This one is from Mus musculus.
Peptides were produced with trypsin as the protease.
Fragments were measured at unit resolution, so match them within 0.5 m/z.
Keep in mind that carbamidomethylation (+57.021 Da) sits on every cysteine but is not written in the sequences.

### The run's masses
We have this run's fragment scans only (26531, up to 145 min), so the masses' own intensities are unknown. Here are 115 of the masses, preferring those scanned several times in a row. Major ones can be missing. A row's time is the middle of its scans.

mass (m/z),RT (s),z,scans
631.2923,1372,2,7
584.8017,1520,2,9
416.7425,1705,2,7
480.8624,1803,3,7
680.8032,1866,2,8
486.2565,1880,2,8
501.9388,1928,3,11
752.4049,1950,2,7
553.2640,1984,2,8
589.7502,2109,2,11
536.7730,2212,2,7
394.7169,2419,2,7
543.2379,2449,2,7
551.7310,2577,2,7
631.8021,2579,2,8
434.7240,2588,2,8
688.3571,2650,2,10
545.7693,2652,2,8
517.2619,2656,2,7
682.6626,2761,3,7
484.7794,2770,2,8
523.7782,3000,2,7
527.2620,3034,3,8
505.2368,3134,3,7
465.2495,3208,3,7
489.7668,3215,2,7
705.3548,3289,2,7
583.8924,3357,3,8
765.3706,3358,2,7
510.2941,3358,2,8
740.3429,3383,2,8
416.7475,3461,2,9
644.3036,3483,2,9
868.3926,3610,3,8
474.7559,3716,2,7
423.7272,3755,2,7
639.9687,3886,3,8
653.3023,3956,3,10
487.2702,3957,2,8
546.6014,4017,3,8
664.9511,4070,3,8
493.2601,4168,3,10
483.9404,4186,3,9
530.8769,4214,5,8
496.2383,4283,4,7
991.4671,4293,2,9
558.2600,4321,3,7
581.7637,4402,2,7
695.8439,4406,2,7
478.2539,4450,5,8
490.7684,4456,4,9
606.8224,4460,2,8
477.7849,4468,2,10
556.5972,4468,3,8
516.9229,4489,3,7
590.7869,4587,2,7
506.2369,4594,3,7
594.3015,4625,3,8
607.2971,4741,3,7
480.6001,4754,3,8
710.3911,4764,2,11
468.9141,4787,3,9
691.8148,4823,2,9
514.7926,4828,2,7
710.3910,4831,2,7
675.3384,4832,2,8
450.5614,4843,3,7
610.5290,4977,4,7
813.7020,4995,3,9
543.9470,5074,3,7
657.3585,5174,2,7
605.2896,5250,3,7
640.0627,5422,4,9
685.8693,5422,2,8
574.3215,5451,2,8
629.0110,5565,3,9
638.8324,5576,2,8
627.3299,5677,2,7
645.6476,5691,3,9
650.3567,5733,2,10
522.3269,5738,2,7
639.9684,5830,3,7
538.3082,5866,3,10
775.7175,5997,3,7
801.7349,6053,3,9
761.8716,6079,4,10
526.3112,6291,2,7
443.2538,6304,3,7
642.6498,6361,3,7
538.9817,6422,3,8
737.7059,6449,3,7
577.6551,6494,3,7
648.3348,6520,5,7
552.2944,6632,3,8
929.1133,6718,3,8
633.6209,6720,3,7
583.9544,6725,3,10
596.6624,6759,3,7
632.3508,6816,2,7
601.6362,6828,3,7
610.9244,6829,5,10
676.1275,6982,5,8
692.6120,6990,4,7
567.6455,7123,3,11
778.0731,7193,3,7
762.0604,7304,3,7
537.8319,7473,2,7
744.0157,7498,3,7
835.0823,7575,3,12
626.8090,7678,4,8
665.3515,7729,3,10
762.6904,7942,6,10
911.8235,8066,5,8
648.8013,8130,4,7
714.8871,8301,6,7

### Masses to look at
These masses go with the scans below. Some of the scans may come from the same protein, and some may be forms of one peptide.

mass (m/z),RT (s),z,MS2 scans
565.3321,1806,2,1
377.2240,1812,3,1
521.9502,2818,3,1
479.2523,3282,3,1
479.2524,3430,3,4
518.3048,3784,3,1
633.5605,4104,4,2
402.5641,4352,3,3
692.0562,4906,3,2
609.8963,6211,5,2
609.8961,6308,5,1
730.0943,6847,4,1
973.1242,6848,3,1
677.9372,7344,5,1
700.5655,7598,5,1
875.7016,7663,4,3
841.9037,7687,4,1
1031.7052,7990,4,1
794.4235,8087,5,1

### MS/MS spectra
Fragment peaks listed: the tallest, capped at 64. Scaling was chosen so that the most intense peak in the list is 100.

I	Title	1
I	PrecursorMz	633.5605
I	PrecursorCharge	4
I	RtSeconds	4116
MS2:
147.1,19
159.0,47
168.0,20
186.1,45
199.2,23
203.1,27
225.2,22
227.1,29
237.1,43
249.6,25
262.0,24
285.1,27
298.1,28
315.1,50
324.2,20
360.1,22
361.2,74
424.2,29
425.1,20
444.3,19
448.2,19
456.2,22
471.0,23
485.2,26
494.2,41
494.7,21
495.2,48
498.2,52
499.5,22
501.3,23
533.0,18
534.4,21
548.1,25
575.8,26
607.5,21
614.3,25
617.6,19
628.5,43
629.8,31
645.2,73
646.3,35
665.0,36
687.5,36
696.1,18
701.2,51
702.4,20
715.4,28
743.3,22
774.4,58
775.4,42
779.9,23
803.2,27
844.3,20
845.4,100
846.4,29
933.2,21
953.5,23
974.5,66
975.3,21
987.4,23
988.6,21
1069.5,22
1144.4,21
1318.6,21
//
Matches:
#1 GKWKKPFDPENTEEAEFHVDK [very high]
Ion assignments:
- y1, 147.1
- immonium W, 159.0
- b2-H2O, 168.0
- b2, 186.1
- y4 2+, 249.6
- y2, 262.0
- b5 2+, 315.1
- y3, 361.2
- b8 2+, 494.2
- y4, 498.2
- b10 2+, 607.5
- b5, 628.5
- y5, 645.2
- y5 isotope, 646.3
- y6, 774.4
- b14 2+, 844.3
- y7, 845.4
- y7 isotope, 846.4
- y8, 974.5
- y8 isotope, 975.3
- b8, 987.4
- y11, 1318.6

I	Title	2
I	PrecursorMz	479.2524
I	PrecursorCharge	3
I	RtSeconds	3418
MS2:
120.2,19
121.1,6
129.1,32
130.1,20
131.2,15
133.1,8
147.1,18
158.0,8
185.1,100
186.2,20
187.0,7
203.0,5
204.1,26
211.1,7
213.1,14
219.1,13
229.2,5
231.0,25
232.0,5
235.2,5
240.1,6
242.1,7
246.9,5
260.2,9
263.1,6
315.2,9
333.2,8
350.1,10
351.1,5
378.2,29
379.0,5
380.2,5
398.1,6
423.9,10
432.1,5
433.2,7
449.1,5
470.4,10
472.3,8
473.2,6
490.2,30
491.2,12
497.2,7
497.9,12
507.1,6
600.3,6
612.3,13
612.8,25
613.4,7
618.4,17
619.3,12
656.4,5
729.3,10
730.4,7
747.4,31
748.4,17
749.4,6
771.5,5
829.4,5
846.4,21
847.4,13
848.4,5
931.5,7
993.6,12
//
Matches:
#1 VIN(+0.98)DFVEKGTQGK [very high]
Ion assignments:
- immonium F, 120.2
- y1-H2O, 129.1
- y1, 147.1
- a2, 185.1
- y2, 204.1
- b2, 213.1
- y3-NH3, 315.2
- y8 2+, 423.9
- y4, 433.2
- y5-H2O, 472.3
- y5, 490.2
- y5 isotope, 491.2
- y9 2+, 497.2
- y6-H2O, 600.3
- y11 2+, 612.8
- y6, 618.4
- y7, 747.4
- y7 isotope, 748.4
- y8-NH3, 829.4
- y8, 846.4
- y8 isotope, 847.4
- y9, 993.6

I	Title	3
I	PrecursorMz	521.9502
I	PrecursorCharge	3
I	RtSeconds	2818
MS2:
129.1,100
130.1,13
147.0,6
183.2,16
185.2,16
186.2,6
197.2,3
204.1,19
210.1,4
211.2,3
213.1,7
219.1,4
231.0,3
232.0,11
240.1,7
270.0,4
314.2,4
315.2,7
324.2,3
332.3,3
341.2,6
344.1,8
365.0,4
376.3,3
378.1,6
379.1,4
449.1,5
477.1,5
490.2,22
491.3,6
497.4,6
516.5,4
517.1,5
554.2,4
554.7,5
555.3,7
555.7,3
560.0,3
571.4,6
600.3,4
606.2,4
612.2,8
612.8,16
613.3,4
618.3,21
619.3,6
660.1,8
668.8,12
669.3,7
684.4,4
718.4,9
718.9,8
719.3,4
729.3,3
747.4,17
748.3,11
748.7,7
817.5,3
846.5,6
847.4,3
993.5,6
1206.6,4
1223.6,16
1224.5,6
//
Against scan 2, this peptide measures about 128.09 Da heavier. Recurring here: scan 2's y2, y5, y6, y7, y8, y9, y9 2+ and y11 2+. Shifted by that mass: that scan's b2 to 341.2 (b3 here).
Matches:
#1 KVIN(+0.98)DFVEKGTQGK [high]
Ion assignments:
- y1-H2O, 129.1
- y1, 147.0
- y2, 204.1
- y3-H2O, 314.2
- y3-NH3, 315.2
- b3-NH3, 324.2
- y3, 332.3
- b3, 341.2
- y5, 490.2
- y5 isotope, 491.3
- y9 2+, 497.4
- b5, 571.4
- y11 2+, 612.8
- y6, 618.3
- y6 isotope, 619.3
- y12 2+, 668.8
- b6 or y13 2+, 718.4
- y7, 747.4
- b7, 817.5
- y8, 846.5
- y8 isotope, 847.4
- y9, 993.5
- y11, 1223.6
- y11 isotope, 1224.5

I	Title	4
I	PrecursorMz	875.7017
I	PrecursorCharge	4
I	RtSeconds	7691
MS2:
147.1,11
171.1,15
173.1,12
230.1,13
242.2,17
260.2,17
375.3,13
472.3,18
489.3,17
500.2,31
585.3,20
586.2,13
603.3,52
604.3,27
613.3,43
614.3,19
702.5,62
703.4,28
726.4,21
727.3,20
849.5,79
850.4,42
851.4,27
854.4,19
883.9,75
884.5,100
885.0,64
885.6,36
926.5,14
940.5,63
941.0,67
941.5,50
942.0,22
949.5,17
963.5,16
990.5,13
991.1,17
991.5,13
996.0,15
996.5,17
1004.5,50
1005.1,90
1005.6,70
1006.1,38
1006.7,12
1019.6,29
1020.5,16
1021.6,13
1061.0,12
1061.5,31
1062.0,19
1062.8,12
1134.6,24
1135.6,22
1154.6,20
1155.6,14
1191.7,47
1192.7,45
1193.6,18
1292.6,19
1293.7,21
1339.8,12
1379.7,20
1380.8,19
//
Matches:
#1 SFQHLLQTLNRPDSELQLSTGN(+0.98)GLFVNNDLK [high]
Ion assignments:
- y1, 147.1
- y2-H2O, 242.2
- y2, 260.2
- y3, 375.3
- y4-NH3 or a4, 472.3
- y4, 489.3
- b4, 500.2
- y5-H2O or a5, 585.3
- y5, 603.3
- y5 isotope, 604.3
- b5, 613.3
- b5 isotope, 614.3
- y6, 702.5
- y6 isotope, 703.4
- b6, 726.4
- y7, 849.5
- y7 isotope, 850.4
- b7, 854.4
- b15 2+, 883.9
- b16 2+, 940.5
- y26 3+, 963.5
- b17-NH3 2+ or b17-H2O 2+, 996.0
- b17 2+, 1004.5
- y9, 1019.6
- y9 isotope, 1020.5
- b18 2+, 1061.5
- y10, 1134.6
- y11, 1191.7
- y11 isotope, 1192.7
- y12, 1292.6
- y13, 1379.7
- y13 isotope, 1380.8

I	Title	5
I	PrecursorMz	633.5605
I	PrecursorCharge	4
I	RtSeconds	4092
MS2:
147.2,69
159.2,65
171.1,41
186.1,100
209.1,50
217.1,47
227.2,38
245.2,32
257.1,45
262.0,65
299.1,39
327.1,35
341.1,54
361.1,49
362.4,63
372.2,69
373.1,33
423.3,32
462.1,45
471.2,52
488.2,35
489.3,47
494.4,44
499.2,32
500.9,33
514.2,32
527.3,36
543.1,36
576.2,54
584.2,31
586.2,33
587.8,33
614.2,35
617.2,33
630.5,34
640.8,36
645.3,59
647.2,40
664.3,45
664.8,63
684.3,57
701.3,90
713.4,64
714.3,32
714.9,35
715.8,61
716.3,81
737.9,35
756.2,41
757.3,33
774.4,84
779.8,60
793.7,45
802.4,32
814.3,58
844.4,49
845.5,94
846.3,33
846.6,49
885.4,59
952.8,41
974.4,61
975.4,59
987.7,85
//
The same precursor as scan 1 and at about the same time. The peaks in common include scan 1's b8, y1, y2, y3, y5, y6, y7 and y8.
Matches:
#1 GKWKKPFDPENTEEAEFHVDK [very high]
Ion assignments:
- y1, 147.2
- immonium W, 159.2
- b2, 186.1
- y2, 262.0
- y3, 361.1
- b3, 372.2
- y5, 645.3
- b11 2+, 664.3
- b12 2+, 714.9
- y6, 774.4
- y7, 845.5
- y16 2+, 952.8
- y8, 974.4
- b8, 987.7

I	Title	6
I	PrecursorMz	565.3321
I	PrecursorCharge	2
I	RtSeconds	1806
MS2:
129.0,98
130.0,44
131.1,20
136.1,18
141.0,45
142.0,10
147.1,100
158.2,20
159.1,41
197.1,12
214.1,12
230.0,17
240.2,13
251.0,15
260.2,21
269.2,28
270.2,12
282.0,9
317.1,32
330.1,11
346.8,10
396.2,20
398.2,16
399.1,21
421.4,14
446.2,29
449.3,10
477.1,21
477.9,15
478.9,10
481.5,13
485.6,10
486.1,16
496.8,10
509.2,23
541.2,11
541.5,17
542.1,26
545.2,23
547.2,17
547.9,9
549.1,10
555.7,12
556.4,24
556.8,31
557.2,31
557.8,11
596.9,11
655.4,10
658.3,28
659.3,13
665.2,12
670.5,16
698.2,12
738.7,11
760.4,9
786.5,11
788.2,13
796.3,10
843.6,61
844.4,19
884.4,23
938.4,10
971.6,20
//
Matches:
#1 GTQGKIVEAVK [very high]
Ion assignments:
- y1-H2O, 129.0
- b2-H2O, 141.0
- y1, 147.1
- b2, 159.1
- y3, 317.1
- y4, 446.2
- y5, 545.2
- p-H2O 2+, 556.4
- p-NH3 2+, 557.2
- y6, 658.3
- y6 isotope, 659.3
- y7, 786.5
- y8, 843.6
- y8 isotope, 844.4
- b9, 884.4
- y9, 971.6

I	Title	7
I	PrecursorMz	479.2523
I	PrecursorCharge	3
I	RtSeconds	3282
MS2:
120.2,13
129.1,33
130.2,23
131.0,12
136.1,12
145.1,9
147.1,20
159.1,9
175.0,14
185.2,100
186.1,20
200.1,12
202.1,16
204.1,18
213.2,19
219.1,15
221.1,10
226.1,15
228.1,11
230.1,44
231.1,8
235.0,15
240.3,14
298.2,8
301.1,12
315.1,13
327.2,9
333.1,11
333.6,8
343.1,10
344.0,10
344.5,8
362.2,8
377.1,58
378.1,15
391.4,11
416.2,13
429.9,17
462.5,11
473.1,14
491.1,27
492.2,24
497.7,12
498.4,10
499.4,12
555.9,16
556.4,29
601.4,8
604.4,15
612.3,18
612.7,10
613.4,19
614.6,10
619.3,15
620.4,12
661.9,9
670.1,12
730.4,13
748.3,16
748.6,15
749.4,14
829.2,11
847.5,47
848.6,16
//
Same precursor as scan 2, but 2 min earlier. A modification may sit on another residue here, which would move the fragments between the two sites. Shared peaks include that scan's b2, y1, y2 and y9 2+.
Matches:
#1 VINDFVEKGTQ(+0.98)GK [very high]
Ion assignments:
- immonium F, 120.2
- y1-H2O, 129.1
- y1, 147.1
- a2, 185.2
- y2, 204.1
- b2, 213.2
- y3-H2O, 315.1
- b3, 327.2
- y4-H2O, 416.2
- y5, 491.1
- y9 2+, 497.7
- y11 2+, 612.3
- y6, 619.3
- y8, 847.5
- y8 isotope, 848.6

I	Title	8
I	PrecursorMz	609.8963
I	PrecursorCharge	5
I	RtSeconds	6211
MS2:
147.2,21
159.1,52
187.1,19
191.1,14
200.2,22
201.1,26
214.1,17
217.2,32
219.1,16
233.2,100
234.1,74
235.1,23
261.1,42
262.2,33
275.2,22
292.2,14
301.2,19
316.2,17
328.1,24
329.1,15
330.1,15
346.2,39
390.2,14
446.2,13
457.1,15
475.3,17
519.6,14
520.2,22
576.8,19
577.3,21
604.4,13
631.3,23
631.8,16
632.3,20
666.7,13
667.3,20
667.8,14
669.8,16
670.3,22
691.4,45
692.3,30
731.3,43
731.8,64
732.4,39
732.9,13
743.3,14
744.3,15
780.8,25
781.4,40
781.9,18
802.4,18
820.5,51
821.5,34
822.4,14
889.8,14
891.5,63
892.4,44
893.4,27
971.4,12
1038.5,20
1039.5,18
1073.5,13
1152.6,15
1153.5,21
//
Matches:
#1 FLEEAKN(+0.98)HYQAEVFSVNFAESEEAKK [moderate]
#2 FLEEAKNHYQ(+0.98)AEVFSVNFAESEEAKK [very low]
Ion assignments (top candidate):
- y1, 147.2
- a2, 233.2
- b2, 261.1
- y2, 275.2
- y3, 346.2
- b3, 390.2
- y8 2+, 446.2
- y4, 475.3
- y10 2+, 576.8
- y5, 604.4
- b10 2+, 631.3
- b11 2+, 666.7
- b17 3+ or y12 2+, 670.3
- y6, 691.4
- b12 2+, 731.8
- y13 2+, 743.3
- b13 2+, 780.8
- y7-H2O, 802.4
- y7, 820.5
- y7 isotope, 821.5
- y8, 891.5
- y8 isotope, 892.4
- y9, 1038.5
- y10, 1152.6

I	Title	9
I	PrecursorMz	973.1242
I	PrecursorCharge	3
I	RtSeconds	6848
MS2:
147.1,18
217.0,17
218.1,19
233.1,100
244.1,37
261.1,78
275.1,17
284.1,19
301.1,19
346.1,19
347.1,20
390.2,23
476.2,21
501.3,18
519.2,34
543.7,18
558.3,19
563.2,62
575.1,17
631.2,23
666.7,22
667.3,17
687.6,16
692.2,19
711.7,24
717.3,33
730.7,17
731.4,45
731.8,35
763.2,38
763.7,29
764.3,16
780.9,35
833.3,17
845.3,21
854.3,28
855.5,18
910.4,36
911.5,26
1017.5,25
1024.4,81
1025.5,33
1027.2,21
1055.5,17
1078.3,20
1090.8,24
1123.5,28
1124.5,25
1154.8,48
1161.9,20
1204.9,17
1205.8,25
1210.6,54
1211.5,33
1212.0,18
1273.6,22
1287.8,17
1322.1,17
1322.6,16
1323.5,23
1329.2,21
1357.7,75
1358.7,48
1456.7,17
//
Matches:
#1 FLEEAKN(+0.98)HYQAEVFSVNFAESEEAK [high]
#2 FLEEAKNHYQ(+0.98)AEVFSVNFAESEEAK [very low]
Ion assignments (top candidate):
- y1, 147.1
- y2, 218.1
- a2, 233.1
- b2, 261.1
- y3, 347.1
- b3, 390.2
- y4, 476.2
- b4-H2O, 501.3
- b4, 519.2
- y5, 563.2
- b11 2+, 666.7
- y6, 692.2
- b12 2+, 731.4
- y7, 763.2
- b13 2+, 780.9
- b7, 833.3
- b14 2+, 854.3
- y8, 910.4
- y8 isotope, 911.5
- y9, 1024.4
- y9 isotope, 1025.5
- b18 2+, 1078.3
- y10, 1123.5
- y10 isotope, 1124.5
- y11, 1210.6
- y11 isotope, 1211.5
- y23 2+, 1329.2
- y12, 1357.7
- y12 isotope, 1358.7
- y13, 1456.7

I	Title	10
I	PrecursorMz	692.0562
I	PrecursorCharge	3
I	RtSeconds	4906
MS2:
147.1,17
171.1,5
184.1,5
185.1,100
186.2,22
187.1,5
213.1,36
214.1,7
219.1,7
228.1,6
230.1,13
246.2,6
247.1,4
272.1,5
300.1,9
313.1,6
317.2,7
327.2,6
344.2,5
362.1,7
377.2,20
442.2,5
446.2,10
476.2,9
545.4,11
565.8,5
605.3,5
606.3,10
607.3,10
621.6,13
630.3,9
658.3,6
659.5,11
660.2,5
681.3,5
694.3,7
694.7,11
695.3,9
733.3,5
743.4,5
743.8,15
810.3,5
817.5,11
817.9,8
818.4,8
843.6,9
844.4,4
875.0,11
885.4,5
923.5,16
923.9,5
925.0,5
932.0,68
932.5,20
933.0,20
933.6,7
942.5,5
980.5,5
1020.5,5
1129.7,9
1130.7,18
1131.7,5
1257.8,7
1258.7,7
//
Against scan 6, the neutral mass is about 944.50 Da heavier. Recurring here: scan 6's y1, y3, y4, y5, y6 and y8.
Matches:
#1 VINDFVEKGTQGKIVEAVK [very high]
Ion assignments:
- y1, 147.1
- a2, 185.1
- b2, 213.1
- y2-H2O, 228.1
- y2, 246.2
- y3-NH3, 300.1
- y3, 317.2
- b3, 327.2
- y11 3+, 377.2
- b4, 442.2
- y4, 446.2
- y5, 545.4
- y11 2+, 565.8
- b11-H2O 2+, 607.3
- y17 3+, 621.6
- y6, 658.3
- y14 2+, 743.8
- b7 or y15 2+, 817.5
- y8, 843.6
- y8 isotope, 844.4
- y16 2+, 875.0
- y17 2+, 932.0
- y11, 1129.7
- y12, 1257.8

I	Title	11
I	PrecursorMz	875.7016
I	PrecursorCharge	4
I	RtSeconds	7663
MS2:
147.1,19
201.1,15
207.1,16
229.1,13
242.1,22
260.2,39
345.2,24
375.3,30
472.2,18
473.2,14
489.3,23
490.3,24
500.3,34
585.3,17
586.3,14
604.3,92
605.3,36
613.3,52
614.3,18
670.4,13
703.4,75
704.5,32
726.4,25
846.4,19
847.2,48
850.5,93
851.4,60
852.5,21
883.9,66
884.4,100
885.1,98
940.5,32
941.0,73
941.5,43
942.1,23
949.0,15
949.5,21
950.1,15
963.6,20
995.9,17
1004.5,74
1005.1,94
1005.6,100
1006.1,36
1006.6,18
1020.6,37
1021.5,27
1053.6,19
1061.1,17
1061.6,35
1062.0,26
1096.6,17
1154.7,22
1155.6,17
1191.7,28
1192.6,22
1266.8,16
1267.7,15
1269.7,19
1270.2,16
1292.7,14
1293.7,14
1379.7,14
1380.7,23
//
The same precursor as scan 4 and at about the same time. A modification may sit on another residue here, which would move the fragments between the two sites. Recurring here: that scan's b16 2+, b18 2+, y1, y2, y3, y11, y12 and y13.
Matches:
#1 SFQHLLQTLNRPDSELQLSTGNGLFVNN(+0.98)DLK [low]
#2 SFQHLLQTLNRPDSELQLSTGNGLFVN(+0.98)NDLK [very low]
Ion assignments (top candidate):
- y1, 147.1
- a2, 207.1
- y2, 260.2
- b3-H2O, 345.2
- y3, 375.3
- y4-H2O or a4, 472.2
- y4, 490.3
- b4, 500.3
- a5, 585.3
- y5, 604.3
- y5 isotope, 605.3
- b5, 613.3
- b5 isotope, 614.3
- y6, 703.4
- y6 isotope, 704.5
- b6, 726.4
- y7, 850.5
- y7 isotope, 851.4
- b15 2+, 883.9
- b16 2+, 940.5
- y8, 963.6
- b17 2+ or b27 3+, 1004.5
- y9, 1020.6
- y9 isotope, 1021.5
- b18 2+, 1061.1
- a10, 1154.7
- y11, 1191.7
- y11 isotope, 1192.6
- y12, 1292.7
- y12 isotope, 1293.7
- y13, 1379.7

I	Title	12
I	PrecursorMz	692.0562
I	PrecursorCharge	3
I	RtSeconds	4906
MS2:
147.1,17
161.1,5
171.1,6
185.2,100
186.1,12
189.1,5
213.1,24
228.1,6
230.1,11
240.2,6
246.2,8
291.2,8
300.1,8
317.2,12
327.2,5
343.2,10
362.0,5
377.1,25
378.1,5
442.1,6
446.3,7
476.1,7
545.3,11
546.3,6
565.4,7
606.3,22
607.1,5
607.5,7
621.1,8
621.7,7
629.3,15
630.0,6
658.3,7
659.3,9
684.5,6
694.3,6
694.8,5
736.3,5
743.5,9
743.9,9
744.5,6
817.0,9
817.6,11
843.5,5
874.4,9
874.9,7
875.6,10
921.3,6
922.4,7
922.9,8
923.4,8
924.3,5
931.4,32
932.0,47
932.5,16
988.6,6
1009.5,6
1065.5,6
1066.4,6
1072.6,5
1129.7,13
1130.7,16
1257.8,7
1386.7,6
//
The same precursor as scan 10 and at about the same time. Recurring here: that scan's y5, y6, y8, y11, y11 2+, y12, y14 2+ and y17 2+.
Matches:
#1 VINDFVEKGTQGKIVEAVK [very high]
Ion assignments:
- y1, 147.1
- a2, 185.2
- b2, 213.1
- y2-H2O, 228.1
- y2, 246.2
- y3-NH3, 300.1
- y3, 317.2
- b3, 327.2
- b4, 442.1
- y4, 446.3
- y5, 545.3
- y11 2+, 565.4
- y12 2+, 629.3
- y6, 658.3
- y18 3+, 659.3
- y14 2+, 743.5
- y15 2+, 817.0
- y8, 843.5
- y16 2+, 874.4
- y17 2+, 932.0
- y10, 1072.6
- y11, 1129.7
- y12, 1257.8
- y13, 1386.7

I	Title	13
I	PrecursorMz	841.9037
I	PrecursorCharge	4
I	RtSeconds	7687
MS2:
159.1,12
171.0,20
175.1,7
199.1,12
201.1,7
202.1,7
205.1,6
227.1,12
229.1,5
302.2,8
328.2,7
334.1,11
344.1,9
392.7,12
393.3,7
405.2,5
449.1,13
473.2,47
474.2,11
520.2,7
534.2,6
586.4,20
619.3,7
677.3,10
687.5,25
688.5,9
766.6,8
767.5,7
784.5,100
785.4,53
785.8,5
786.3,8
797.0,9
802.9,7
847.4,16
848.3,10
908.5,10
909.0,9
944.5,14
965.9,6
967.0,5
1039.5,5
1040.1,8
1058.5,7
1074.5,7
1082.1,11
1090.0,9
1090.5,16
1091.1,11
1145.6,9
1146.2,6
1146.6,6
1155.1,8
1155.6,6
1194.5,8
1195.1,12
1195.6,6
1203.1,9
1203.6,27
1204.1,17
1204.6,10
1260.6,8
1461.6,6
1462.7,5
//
Matches:
#1 VAFGEDIDLPETFDAREQWSNCPTIGQIR [very high]
Ion assignments:
- immonium W, 159.1
- b2, 171.0
- y1, 175.1
- y6 2+, 344.1
- y7 2+, 392.7
- y4, 473.2
- y4 isotope, 474.2
- y5, 586.4
- b6, 619.3
- y6, 687.5
- y6 isotope, 688.5
- b14-H2O 2+ or y7-H2O, 766.6
- y7, 784.5
- y7 isotope, 785.4
- b8, 847.4
- b8 isotope, 848.3
- y15 2+, 908.5
- y8, 944.5
- y16 2+, 965.9
- y9, 1058.5
- y18 2+, 1090.5
- y20 2+, 1203.1

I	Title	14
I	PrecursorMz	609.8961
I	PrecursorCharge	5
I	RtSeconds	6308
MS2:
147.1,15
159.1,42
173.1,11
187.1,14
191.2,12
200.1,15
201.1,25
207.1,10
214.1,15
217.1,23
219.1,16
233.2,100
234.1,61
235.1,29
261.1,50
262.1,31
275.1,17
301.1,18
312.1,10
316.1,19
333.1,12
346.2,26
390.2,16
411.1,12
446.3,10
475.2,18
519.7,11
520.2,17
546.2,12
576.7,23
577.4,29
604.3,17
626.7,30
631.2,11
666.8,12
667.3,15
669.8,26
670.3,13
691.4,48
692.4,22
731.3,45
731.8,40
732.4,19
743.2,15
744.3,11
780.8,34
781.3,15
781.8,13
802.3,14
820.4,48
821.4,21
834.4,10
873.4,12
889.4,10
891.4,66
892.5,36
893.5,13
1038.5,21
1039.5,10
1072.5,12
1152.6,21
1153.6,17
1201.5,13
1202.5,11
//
Relative to scan 9, the neutral mass is about 128.09 Da heavier. Recurring here: scan 9's b2, b3, b11 2+, b12 2+, b13 2+ and y1. Shifted by that mass: that scan's y2 to 346.2 (y3 here), y3 to 475.2 (y4 here), y4 to 604.3 (y5 here), y5 to 691.4 (y6 here), y6 to 820.4 (y7 here).
Matches:
#1 FLEEAKN(+0.98)HYQAEVFSVNFAESEEAKK [moderate]
#2 FLEEAKNHYQ(+0.98)AEVFSVNFAESEEAKK [very low]
Ion assignments (top candidate):
- y1, 147.1
- a2, 233.2
- b2, 261.1
- y2, 275.1
- y3, 346.2
- b3, 390.2
- y8 2+, 446.3
- y4, 475.2
- y9 2+, 519.7
- y10 2+, 576.7
- y5, 604.3
- b11 2+, 666.8
- y12 2+, 669.8
- y6, 691.4
- y6 isotope, 692.4
- b12 2+, 731.3
- b13 2+, 780.8
- y7-H2O, 802.3
- y7, 820.4
- y7 isotope, 821.4
- y8-H2O, 873.4
- y8, 891.4
- y8 isotope, 892.5
- y9, 1038.5
- y9 isotope, 1039.5
- y10, 1152.6
- y10 isotope, 1153.6

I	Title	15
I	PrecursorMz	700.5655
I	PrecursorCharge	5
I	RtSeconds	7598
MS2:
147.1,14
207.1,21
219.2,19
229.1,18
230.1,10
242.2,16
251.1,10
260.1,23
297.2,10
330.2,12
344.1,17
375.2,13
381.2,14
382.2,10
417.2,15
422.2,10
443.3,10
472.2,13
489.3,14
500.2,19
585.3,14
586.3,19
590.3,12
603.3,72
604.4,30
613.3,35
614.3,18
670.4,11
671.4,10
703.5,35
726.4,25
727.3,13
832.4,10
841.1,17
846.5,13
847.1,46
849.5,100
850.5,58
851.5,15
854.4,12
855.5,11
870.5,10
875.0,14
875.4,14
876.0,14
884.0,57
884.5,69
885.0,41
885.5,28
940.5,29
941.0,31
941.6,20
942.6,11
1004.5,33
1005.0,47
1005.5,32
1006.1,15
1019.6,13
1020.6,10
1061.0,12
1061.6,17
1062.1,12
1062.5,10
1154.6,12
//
Against scan 4, the neutral mass is about 0.99 Da lighter. Recurring here: scan 4's b18 2+, y1, y2, y3, y4, y5, y7 and y9.
Matches:
#1 SFQHLLQTLNRPDSELQLSTGNGLFVNNDLK [very high]
Ion assignments:
- y1, 147.1
- a2, 207.1
- y2-H2O, 242.2
- y2, 260.1
- y3, 375.2
- y4-NH3 or a4, 472.2
- y4, 489.3
- b4, 500.2
- y5-H2O or a5, 585.3
- y5-NH3, 586.3
- y5, 603.3
- y5 isotope, 604.4
- b5, 613.3
- b5 isotope, 614.3
- b6, 726.4
- b6 isotope, 727.3
- y7-NH3, 832.4
- y7, 849.5
- y7 isotope, 850.5
- b7, 854.4
- b15-H2O 2+, 875.0
- b15 2+, 884.0
- b16 2+, 940.5
- b17 2+, 1004.5
- y9, 1019.6
- y9 isotope, 1020.6
- b18 2+, 1061.6
- a10, 1154.6

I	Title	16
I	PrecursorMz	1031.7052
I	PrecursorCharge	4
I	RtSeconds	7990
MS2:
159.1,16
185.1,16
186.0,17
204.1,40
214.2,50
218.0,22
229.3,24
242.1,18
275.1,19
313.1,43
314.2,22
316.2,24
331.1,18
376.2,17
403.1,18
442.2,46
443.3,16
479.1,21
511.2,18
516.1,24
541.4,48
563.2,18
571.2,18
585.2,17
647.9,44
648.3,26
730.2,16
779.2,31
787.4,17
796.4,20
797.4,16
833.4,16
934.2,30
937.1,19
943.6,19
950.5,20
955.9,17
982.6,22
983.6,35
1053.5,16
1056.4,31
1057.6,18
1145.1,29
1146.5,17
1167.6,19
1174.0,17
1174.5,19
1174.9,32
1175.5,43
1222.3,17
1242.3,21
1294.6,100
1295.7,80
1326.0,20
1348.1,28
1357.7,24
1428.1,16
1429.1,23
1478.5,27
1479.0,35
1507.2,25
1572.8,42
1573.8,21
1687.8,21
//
Matches:
#1 VNVEVSAEDLLTCCGIQCGDGCN(+0.98)GGYPSGAWSFWTKK [very low]
Ion assignments:
- immonium W, 159.1
- b2, 214.2
- y2, 275.1
- b3, 313.1
- y3, 376.2
- b4, 442.2
- b4 isotope, 443.3
- b5, 541.4
- y11 2+, 647.9
- y6, 796.4
- y7, 982.6
- y8, 1053.5
- b10, 1056.4
- b10 isotope, 1057.6
- y11, 1294.6
- y11 isotope, 1295.7
- y26 2+, 1478.5

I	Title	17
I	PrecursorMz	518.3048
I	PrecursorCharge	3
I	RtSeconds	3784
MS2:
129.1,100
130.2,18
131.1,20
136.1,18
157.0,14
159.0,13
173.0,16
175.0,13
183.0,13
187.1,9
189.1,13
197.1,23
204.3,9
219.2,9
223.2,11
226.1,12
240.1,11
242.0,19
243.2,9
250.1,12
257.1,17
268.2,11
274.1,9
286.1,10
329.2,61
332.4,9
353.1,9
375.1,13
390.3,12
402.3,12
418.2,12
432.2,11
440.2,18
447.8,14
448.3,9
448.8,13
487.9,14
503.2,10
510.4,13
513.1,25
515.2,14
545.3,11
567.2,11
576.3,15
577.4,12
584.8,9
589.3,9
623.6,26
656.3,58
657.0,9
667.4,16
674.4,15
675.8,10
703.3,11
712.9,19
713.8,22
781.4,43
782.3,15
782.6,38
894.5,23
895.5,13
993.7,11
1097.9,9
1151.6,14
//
Matches:
#1 KLCGTVLGGPKLPGR [very high]
Ion assignments:
- y1, 175.0
- y3, 329.2
- b3, 402.3
- y9 2+, 447.8
- y12 2+, 576.3
- y13 2+, 656.3
- y6, 667.4
- y14 2+, 712.9
- y8, 781.4
- y8 isotope, 782.3
- y9, 894.5
- y9 isotope, 895.5
- y10, 993.7
- y12, 1151.6

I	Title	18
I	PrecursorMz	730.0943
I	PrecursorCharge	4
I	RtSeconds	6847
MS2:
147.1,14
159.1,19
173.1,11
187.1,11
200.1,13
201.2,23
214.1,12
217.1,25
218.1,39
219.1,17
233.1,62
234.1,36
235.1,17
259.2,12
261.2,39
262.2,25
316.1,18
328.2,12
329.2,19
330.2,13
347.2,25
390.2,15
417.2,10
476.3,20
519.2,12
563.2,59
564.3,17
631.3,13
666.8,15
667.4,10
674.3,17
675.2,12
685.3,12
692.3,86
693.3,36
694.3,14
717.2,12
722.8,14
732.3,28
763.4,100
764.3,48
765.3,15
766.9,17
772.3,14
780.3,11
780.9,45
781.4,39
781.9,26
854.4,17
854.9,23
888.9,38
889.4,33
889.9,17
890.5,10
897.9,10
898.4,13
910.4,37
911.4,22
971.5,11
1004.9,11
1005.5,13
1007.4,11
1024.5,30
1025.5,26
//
Same neutral mass as scan 9, in a different charge state and at about the same time. The peaks in common include scan 9's y2, y3, y4, y5, y6, y7, y8 and y9.
Matches:
#1 FLEEAKN(+0.98)HYQAEVFSVNFAESEEAK [moderate]
#2 FLEEAKNHYQ(+0.98)AEVFSVNFAESEEAK [very low]
Ion assignments (top candidate):
- y1, 147.1
- y2-H2O, 200.1
- y2-NH3, 201.2
- y2, 218.1
- a2, 233.1
- b2, 261.2
- y3-H2O, 329.2
- y3, 347.2
- b3, 390.2
- y4, 476.3
- b4, 519.2
- y5, 563.2
- y5 isotope, 564.3
- b10 2+, 631.3
- b11 2+, 666.8
- y6-H2O, 674.3
- y6, 692.3
- y6 isotope, 693.3
- y7, 763.4
- y7 isotope, 764.3
- b13 2+, 780.9
- b14 2+, 854.9
- b15 2+, 897.9
- y8, 910.4
- y8 isotope, 911.4
- y9-NH3, 1007.4
- y9, 1024.5

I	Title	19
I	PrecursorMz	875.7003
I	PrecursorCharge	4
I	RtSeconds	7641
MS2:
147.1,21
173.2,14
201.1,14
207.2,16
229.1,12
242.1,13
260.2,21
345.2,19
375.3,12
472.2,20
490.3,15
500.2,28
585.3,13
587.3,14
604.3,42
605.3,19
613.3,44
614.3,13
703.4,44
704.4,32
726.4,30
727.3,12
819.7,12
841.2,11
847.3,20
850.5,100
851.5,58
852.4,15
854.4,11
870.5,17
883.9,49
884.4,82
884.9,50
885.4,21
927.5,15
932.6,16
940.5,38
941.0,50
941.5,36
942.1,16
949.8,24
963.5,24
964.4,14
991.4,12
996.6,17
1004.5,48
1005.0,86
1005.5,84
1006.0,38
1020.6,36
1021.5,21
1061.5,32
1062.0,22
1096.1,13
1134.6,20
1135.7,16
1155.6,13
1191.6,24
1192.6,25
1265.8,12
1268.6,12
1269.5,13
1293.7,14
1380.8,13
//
The same precursor as scan 4. A modification may sit on another residue here, which would move the fragments between the two sites. Recurring here: that scan's b16 2+, b17 2+, b18 2+, y1, y2, y3, y10 and y11.
Matches:
#1 SFQHLLQTLNRPDSELQLSTGNGLFVNN(+0.98)DLK [high]
#2 SFQHLLQTLNRPDSELQLSTGNGLFVN(+0.98)NDLK [very low]
Ion assignments (top candidate):
- y1, 147.1
- a2, 207.2
- y2, 260.2
- b3-H2O, 345.2
- y3, 375.3
- y4-H2O or a4, 472.2
- y4, 490.3
- b4, 500.2
- a5, 585.3
- y5-NH3, 587.3
- y5, 604.3
- y5 isotope, 605.3
- b5, 613.3
- b5 isotope, 614.3
- y6, 703.4
- b6, 726.4
- b6 isotope, 727.3
- b14 2+, 819.7
- y7, 850.5
- y7 isotope, 851.5
- b7, 854.4
- b15 2+, 883.9
- b16 2+, 941.0
- y8, 963.5
- y8 isotope, 964.4
- b17 2+, 1005.0
- y9, 1020.6
- y9 isotope, 1021.5
- b18 2+, 1061.5
- y10, 1134.6
- y10 isotope, 1135.7
- y11, 1191.6
- b23 2+, 1269.5

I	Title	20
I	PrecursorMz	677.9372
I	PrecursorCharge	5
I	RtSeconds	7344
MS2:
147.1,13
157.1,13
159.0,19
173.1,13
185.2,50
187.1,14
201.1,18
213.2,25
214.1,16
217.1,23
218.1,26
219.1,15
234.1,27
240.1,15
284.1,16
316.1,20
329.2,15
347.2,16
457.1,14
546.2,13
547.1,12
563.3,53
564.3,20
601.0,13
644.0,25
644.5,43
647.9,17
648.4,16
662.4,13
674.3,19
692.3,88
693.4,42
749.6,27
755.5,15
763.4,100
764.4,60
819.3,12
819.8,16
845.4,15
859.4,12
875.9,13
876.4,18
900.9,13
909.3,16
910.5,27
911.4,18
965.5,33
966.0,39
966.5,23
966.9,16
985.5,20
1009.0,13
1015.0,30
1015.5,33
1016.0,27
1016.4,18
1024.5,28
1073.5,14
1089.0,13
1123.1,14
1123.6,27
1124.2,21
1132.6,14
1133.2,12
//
Against scan 9, the neutral mass is about 468.30 Da heavier. Recurring here: that scan's y2, y3, y5, y6, y7, y8, y9 and y10. Shifted by that mass, divided by the ion's charge: that scan's b11 2+ to 900.9 (b15 2+ here), b12 2+ to 965.5 (b16 2+ here), b13 2+ to 1015.0 (b17 2+ here).
Matches:
#1 LVEKFLEEAKNHYQAEVFSVNFAESEEAK [very high]
Ion assignments:
- y1, 147.1
- a2, 185.2
- b2, 213.2
- y2, 218.1
- y3, 347.2
- y5, 563.3
- y5 isotope, 564.3
- y6, 692.3
- y6 isotope, 693.4
- y7, 763.4
- y7 isotope, 764.4
- b15 2+, 900.9
- y8, 910.5
- y8 isotope, 911.4
- b16 2+, 965.5
- b17 2+, 1015.0
- y9, 1024.5
- b18 2+, 1089.0
- b19-H2O 2+, 1123.1
- y10, 1123.6

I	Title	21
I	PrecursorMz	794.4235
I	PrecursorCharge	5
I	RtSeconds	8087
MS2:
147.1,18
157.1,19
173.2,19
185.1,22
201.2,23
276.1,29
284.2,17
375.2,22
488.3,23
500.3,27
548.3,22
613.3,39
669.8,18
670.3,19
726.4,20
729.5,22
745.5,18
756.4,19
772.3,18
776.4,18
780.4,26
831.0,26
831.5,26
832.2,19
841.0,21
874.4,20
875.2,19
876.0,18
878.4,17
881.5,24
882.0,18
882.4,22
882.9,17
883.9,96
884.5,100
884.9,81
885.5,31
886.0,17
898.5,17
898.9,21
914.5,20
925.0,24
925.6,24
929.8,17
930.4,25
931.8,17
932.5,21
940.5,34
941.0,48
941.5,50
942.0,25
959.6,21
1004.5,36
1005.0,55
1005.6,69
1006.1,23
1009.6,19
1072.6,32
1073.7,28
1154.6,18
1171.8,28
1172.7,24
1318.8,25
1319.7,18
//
Compared with scan 15, this peptide measures about 469.29 Da heavier. The peaks in common include that scan's b4, b5, b6, b15 2+, b16 2+, b17 2+ and y1. Shifted by that mass: that scan's y2 to 729.5 (y6 here), y5 to 1072.6 (y9 here), y7 to 1318.8 (y11 here).
Matches:
#1 SFQHLLQTLNRPDSELQLSTGNGLFVNNDLKLVEK [very high]
Ion assignments:
- y1, 147.1
- y2, 276.1
- y3, 375.2
- y4, 488.3
- b4, 500.3
- b5, 613.3
- b11 2+, 669.8
- b6, 726.4
- y6, 729.5
- b13 2+, 776.4
- b15 2+, 883.9
- y25 3+, 929.8
- b16 2+, 941.0
- b17 2+, 1004.5
- y27 3+, 1005.6
- y9, 1072.6
- y10, 1171.8
- y10 isotope, 1172.7
- y11, 1318.8
- y11 isotope, 1319.7

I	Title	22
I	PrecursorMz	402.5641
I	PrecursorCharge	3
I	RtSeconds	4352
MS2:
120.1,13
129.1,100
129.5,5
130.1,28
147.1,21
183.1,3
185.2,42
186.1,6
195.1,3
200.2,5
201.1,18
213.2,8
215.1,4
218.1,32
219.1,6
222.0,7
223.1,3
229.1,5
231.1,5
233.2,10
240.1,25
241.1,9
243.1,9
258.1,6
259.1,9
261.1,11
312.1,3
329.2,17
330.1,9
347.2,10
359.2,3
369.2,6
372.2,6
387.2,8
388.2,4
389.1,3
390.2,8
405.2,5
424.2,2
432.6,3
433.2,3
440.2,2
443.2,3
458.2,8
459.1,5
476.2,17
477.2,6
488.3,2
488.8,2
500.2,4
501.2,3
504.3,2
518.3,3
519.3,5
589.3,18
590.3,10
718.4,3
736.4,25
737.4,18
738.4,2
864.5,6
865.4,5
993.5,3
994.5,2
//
Against scan 20, this peptide measures about 2179.98 Da lighter. Recurring here: scan 20's b2, y1, y2 and y3.
Matches:
#1 LVEKFLEEAK [very high]
Ion assignments:
- immonium F, 120.1
- y1-H2O, 129.1
- y1, 147.1
- a2, 185.2
- b2-H2O, 195.1
- y2-H2O, 200.2
- y2-NH3, 201.1
- b2, 213.2
- y2, 218.1
- y3-H2O, 329.2
- y3, 347.2
- y4-H2O, 458.2
- y4, 476.2
- y4 isotope, 477.2
- y5, 589.3
- y6-H2O, 718.4
- y6, 736.4
- y7, 864.5
- y8, 993.5

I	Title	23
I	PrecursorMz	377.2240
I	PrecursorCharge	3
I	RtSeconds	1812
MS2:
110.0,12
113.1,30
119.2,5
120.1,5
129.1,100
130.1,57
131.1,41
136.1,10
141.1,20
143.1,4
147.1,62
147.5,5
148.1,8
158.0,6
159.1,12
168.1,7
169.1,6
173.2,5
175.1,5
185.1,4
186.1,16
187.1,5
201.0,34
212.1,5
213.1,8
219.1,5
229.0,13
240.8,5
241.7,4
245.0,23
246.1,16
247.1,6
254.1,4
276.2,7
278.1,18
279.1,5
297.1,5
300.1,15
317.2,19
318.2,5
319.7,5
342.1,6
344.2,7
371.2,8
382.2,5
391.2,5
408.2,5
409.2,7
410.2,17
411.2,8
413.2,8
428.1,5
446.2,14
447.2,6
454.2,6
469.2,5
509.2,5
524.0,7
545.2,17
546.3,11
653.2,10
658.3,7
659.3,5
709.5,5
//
Same neutral mass as scan 6, at another charge and at about the same time. The peaks in common include that scan's b2, y1, y3, y4, y5 and y6.
Matches:
#1 GTQGKIVEAVK [very high]
Ion assignments:
- y1-H2O, 129.1
- b2-H2O, 141.1
- y1, 147.1
- b2, 159.1
- y2, 246.1
- y3-NH3, 300.1
- y3, 317.2
- b4, 344.2
- y4, 446.2
- b5-H2O, 454.2
- y5, 545.2
- y6, 658.3

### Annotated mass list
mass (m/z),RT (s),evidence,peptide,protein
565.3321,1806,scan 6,GTQGKIVEAVK,Serpina1b (or a close relative)
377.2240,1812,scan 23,GTQGKIVEAVK,Serpina1b (or a close relative)
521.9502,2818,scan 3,KVIN(+0.98)DFVEKGTQGK,Serpina1b (or a close relative)
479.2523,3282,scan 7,VINDFVEKGTQ(+0.98)GK,Serpina1b (or a close relative)
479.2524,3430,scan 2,VIN(+0.98)DFVEKGTQGK,Serpina1b (or a close relative)
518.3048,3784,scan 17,KLCGTVLGGPKLPGR,Ctsb
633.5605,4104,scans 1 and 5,GKWKKPFDPENTEEAEFHVDK,Serpina1b
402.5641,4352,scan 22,LVEKFLEEAK,Serpina1b (or a close relative)
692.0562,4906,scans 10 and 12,VINDFVEKGTQGKIVEAVK,Serpina1b (or a close relative)
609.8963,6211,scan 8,FLEEAKN(+0.98)HYQAEVFSVNFAESEEAKK (site uncertain),Serpina1b (or a close relative)
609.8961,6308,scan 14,FLEEAKN(+0.98)HYQAEVFSVNFAESEEAKK (uncertain),"Serpina1b (or a close relative), if the peptide is right"
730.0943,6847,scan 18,FLEEAKN(+0.98)HYQAEVFSVNFAESEEAK (site uncertain),Serpina1b (or a close relative)
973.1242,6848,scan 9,FLEEAKN(+0.98)HYQAEVFSVNFAESEEAK (site uncertain),Serpina1b (or a close relative)
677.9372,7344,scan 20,LVEKFLEEAKNHYQAEVFSVNFAESEEAK,Serpina1b (or a close relative)
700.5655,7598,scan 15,SFQHLLQTLNRPDSELQLSTGNGLFVNNDLK,Serpina1b (or a close relative)
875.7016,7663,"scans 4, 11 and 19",SFQHLLQTLNRPDSELQLSTGNGLFVNN(+0.98)DLK (site uncertain),Serpina1b (or a close relative)
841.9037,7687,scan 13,VAFGEDIDLPETFDAREQWSNCPTIGQIR,Ctsb
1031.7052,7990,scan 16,VNVEVSAEDLLTCCGIQCGDGCN(+0.98)GGYPSGAWSFWTKK (only a guess),"Ctsb, if the peptide is right"
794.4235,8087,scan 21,SFQHLLQTLNRPDSELQLSTGNGLFVNNDLKLVEK,Serpina1b (or a close relative)

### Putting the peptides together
- Scans 1, 2, 3, 4, 5, 6, 7, 8, 9, 10, 11, 12, 15, 18, 19, 20, 21, 22 and 23: 11 peptides of Alpha-1-antitrypsin 1-2 (Serpina1b, P22599). These scans cover residues 113-192 and 210-230 of its 413 residues. 10 of the peptides could also come from a close relative. Scan 14 may belong here too.
- Scans 13 and 17: 2 peptides of Cathepsin B (Ctsb, P10605). These scans cover residues 57-100 of its 339 residues. Scan 16 may belong here too.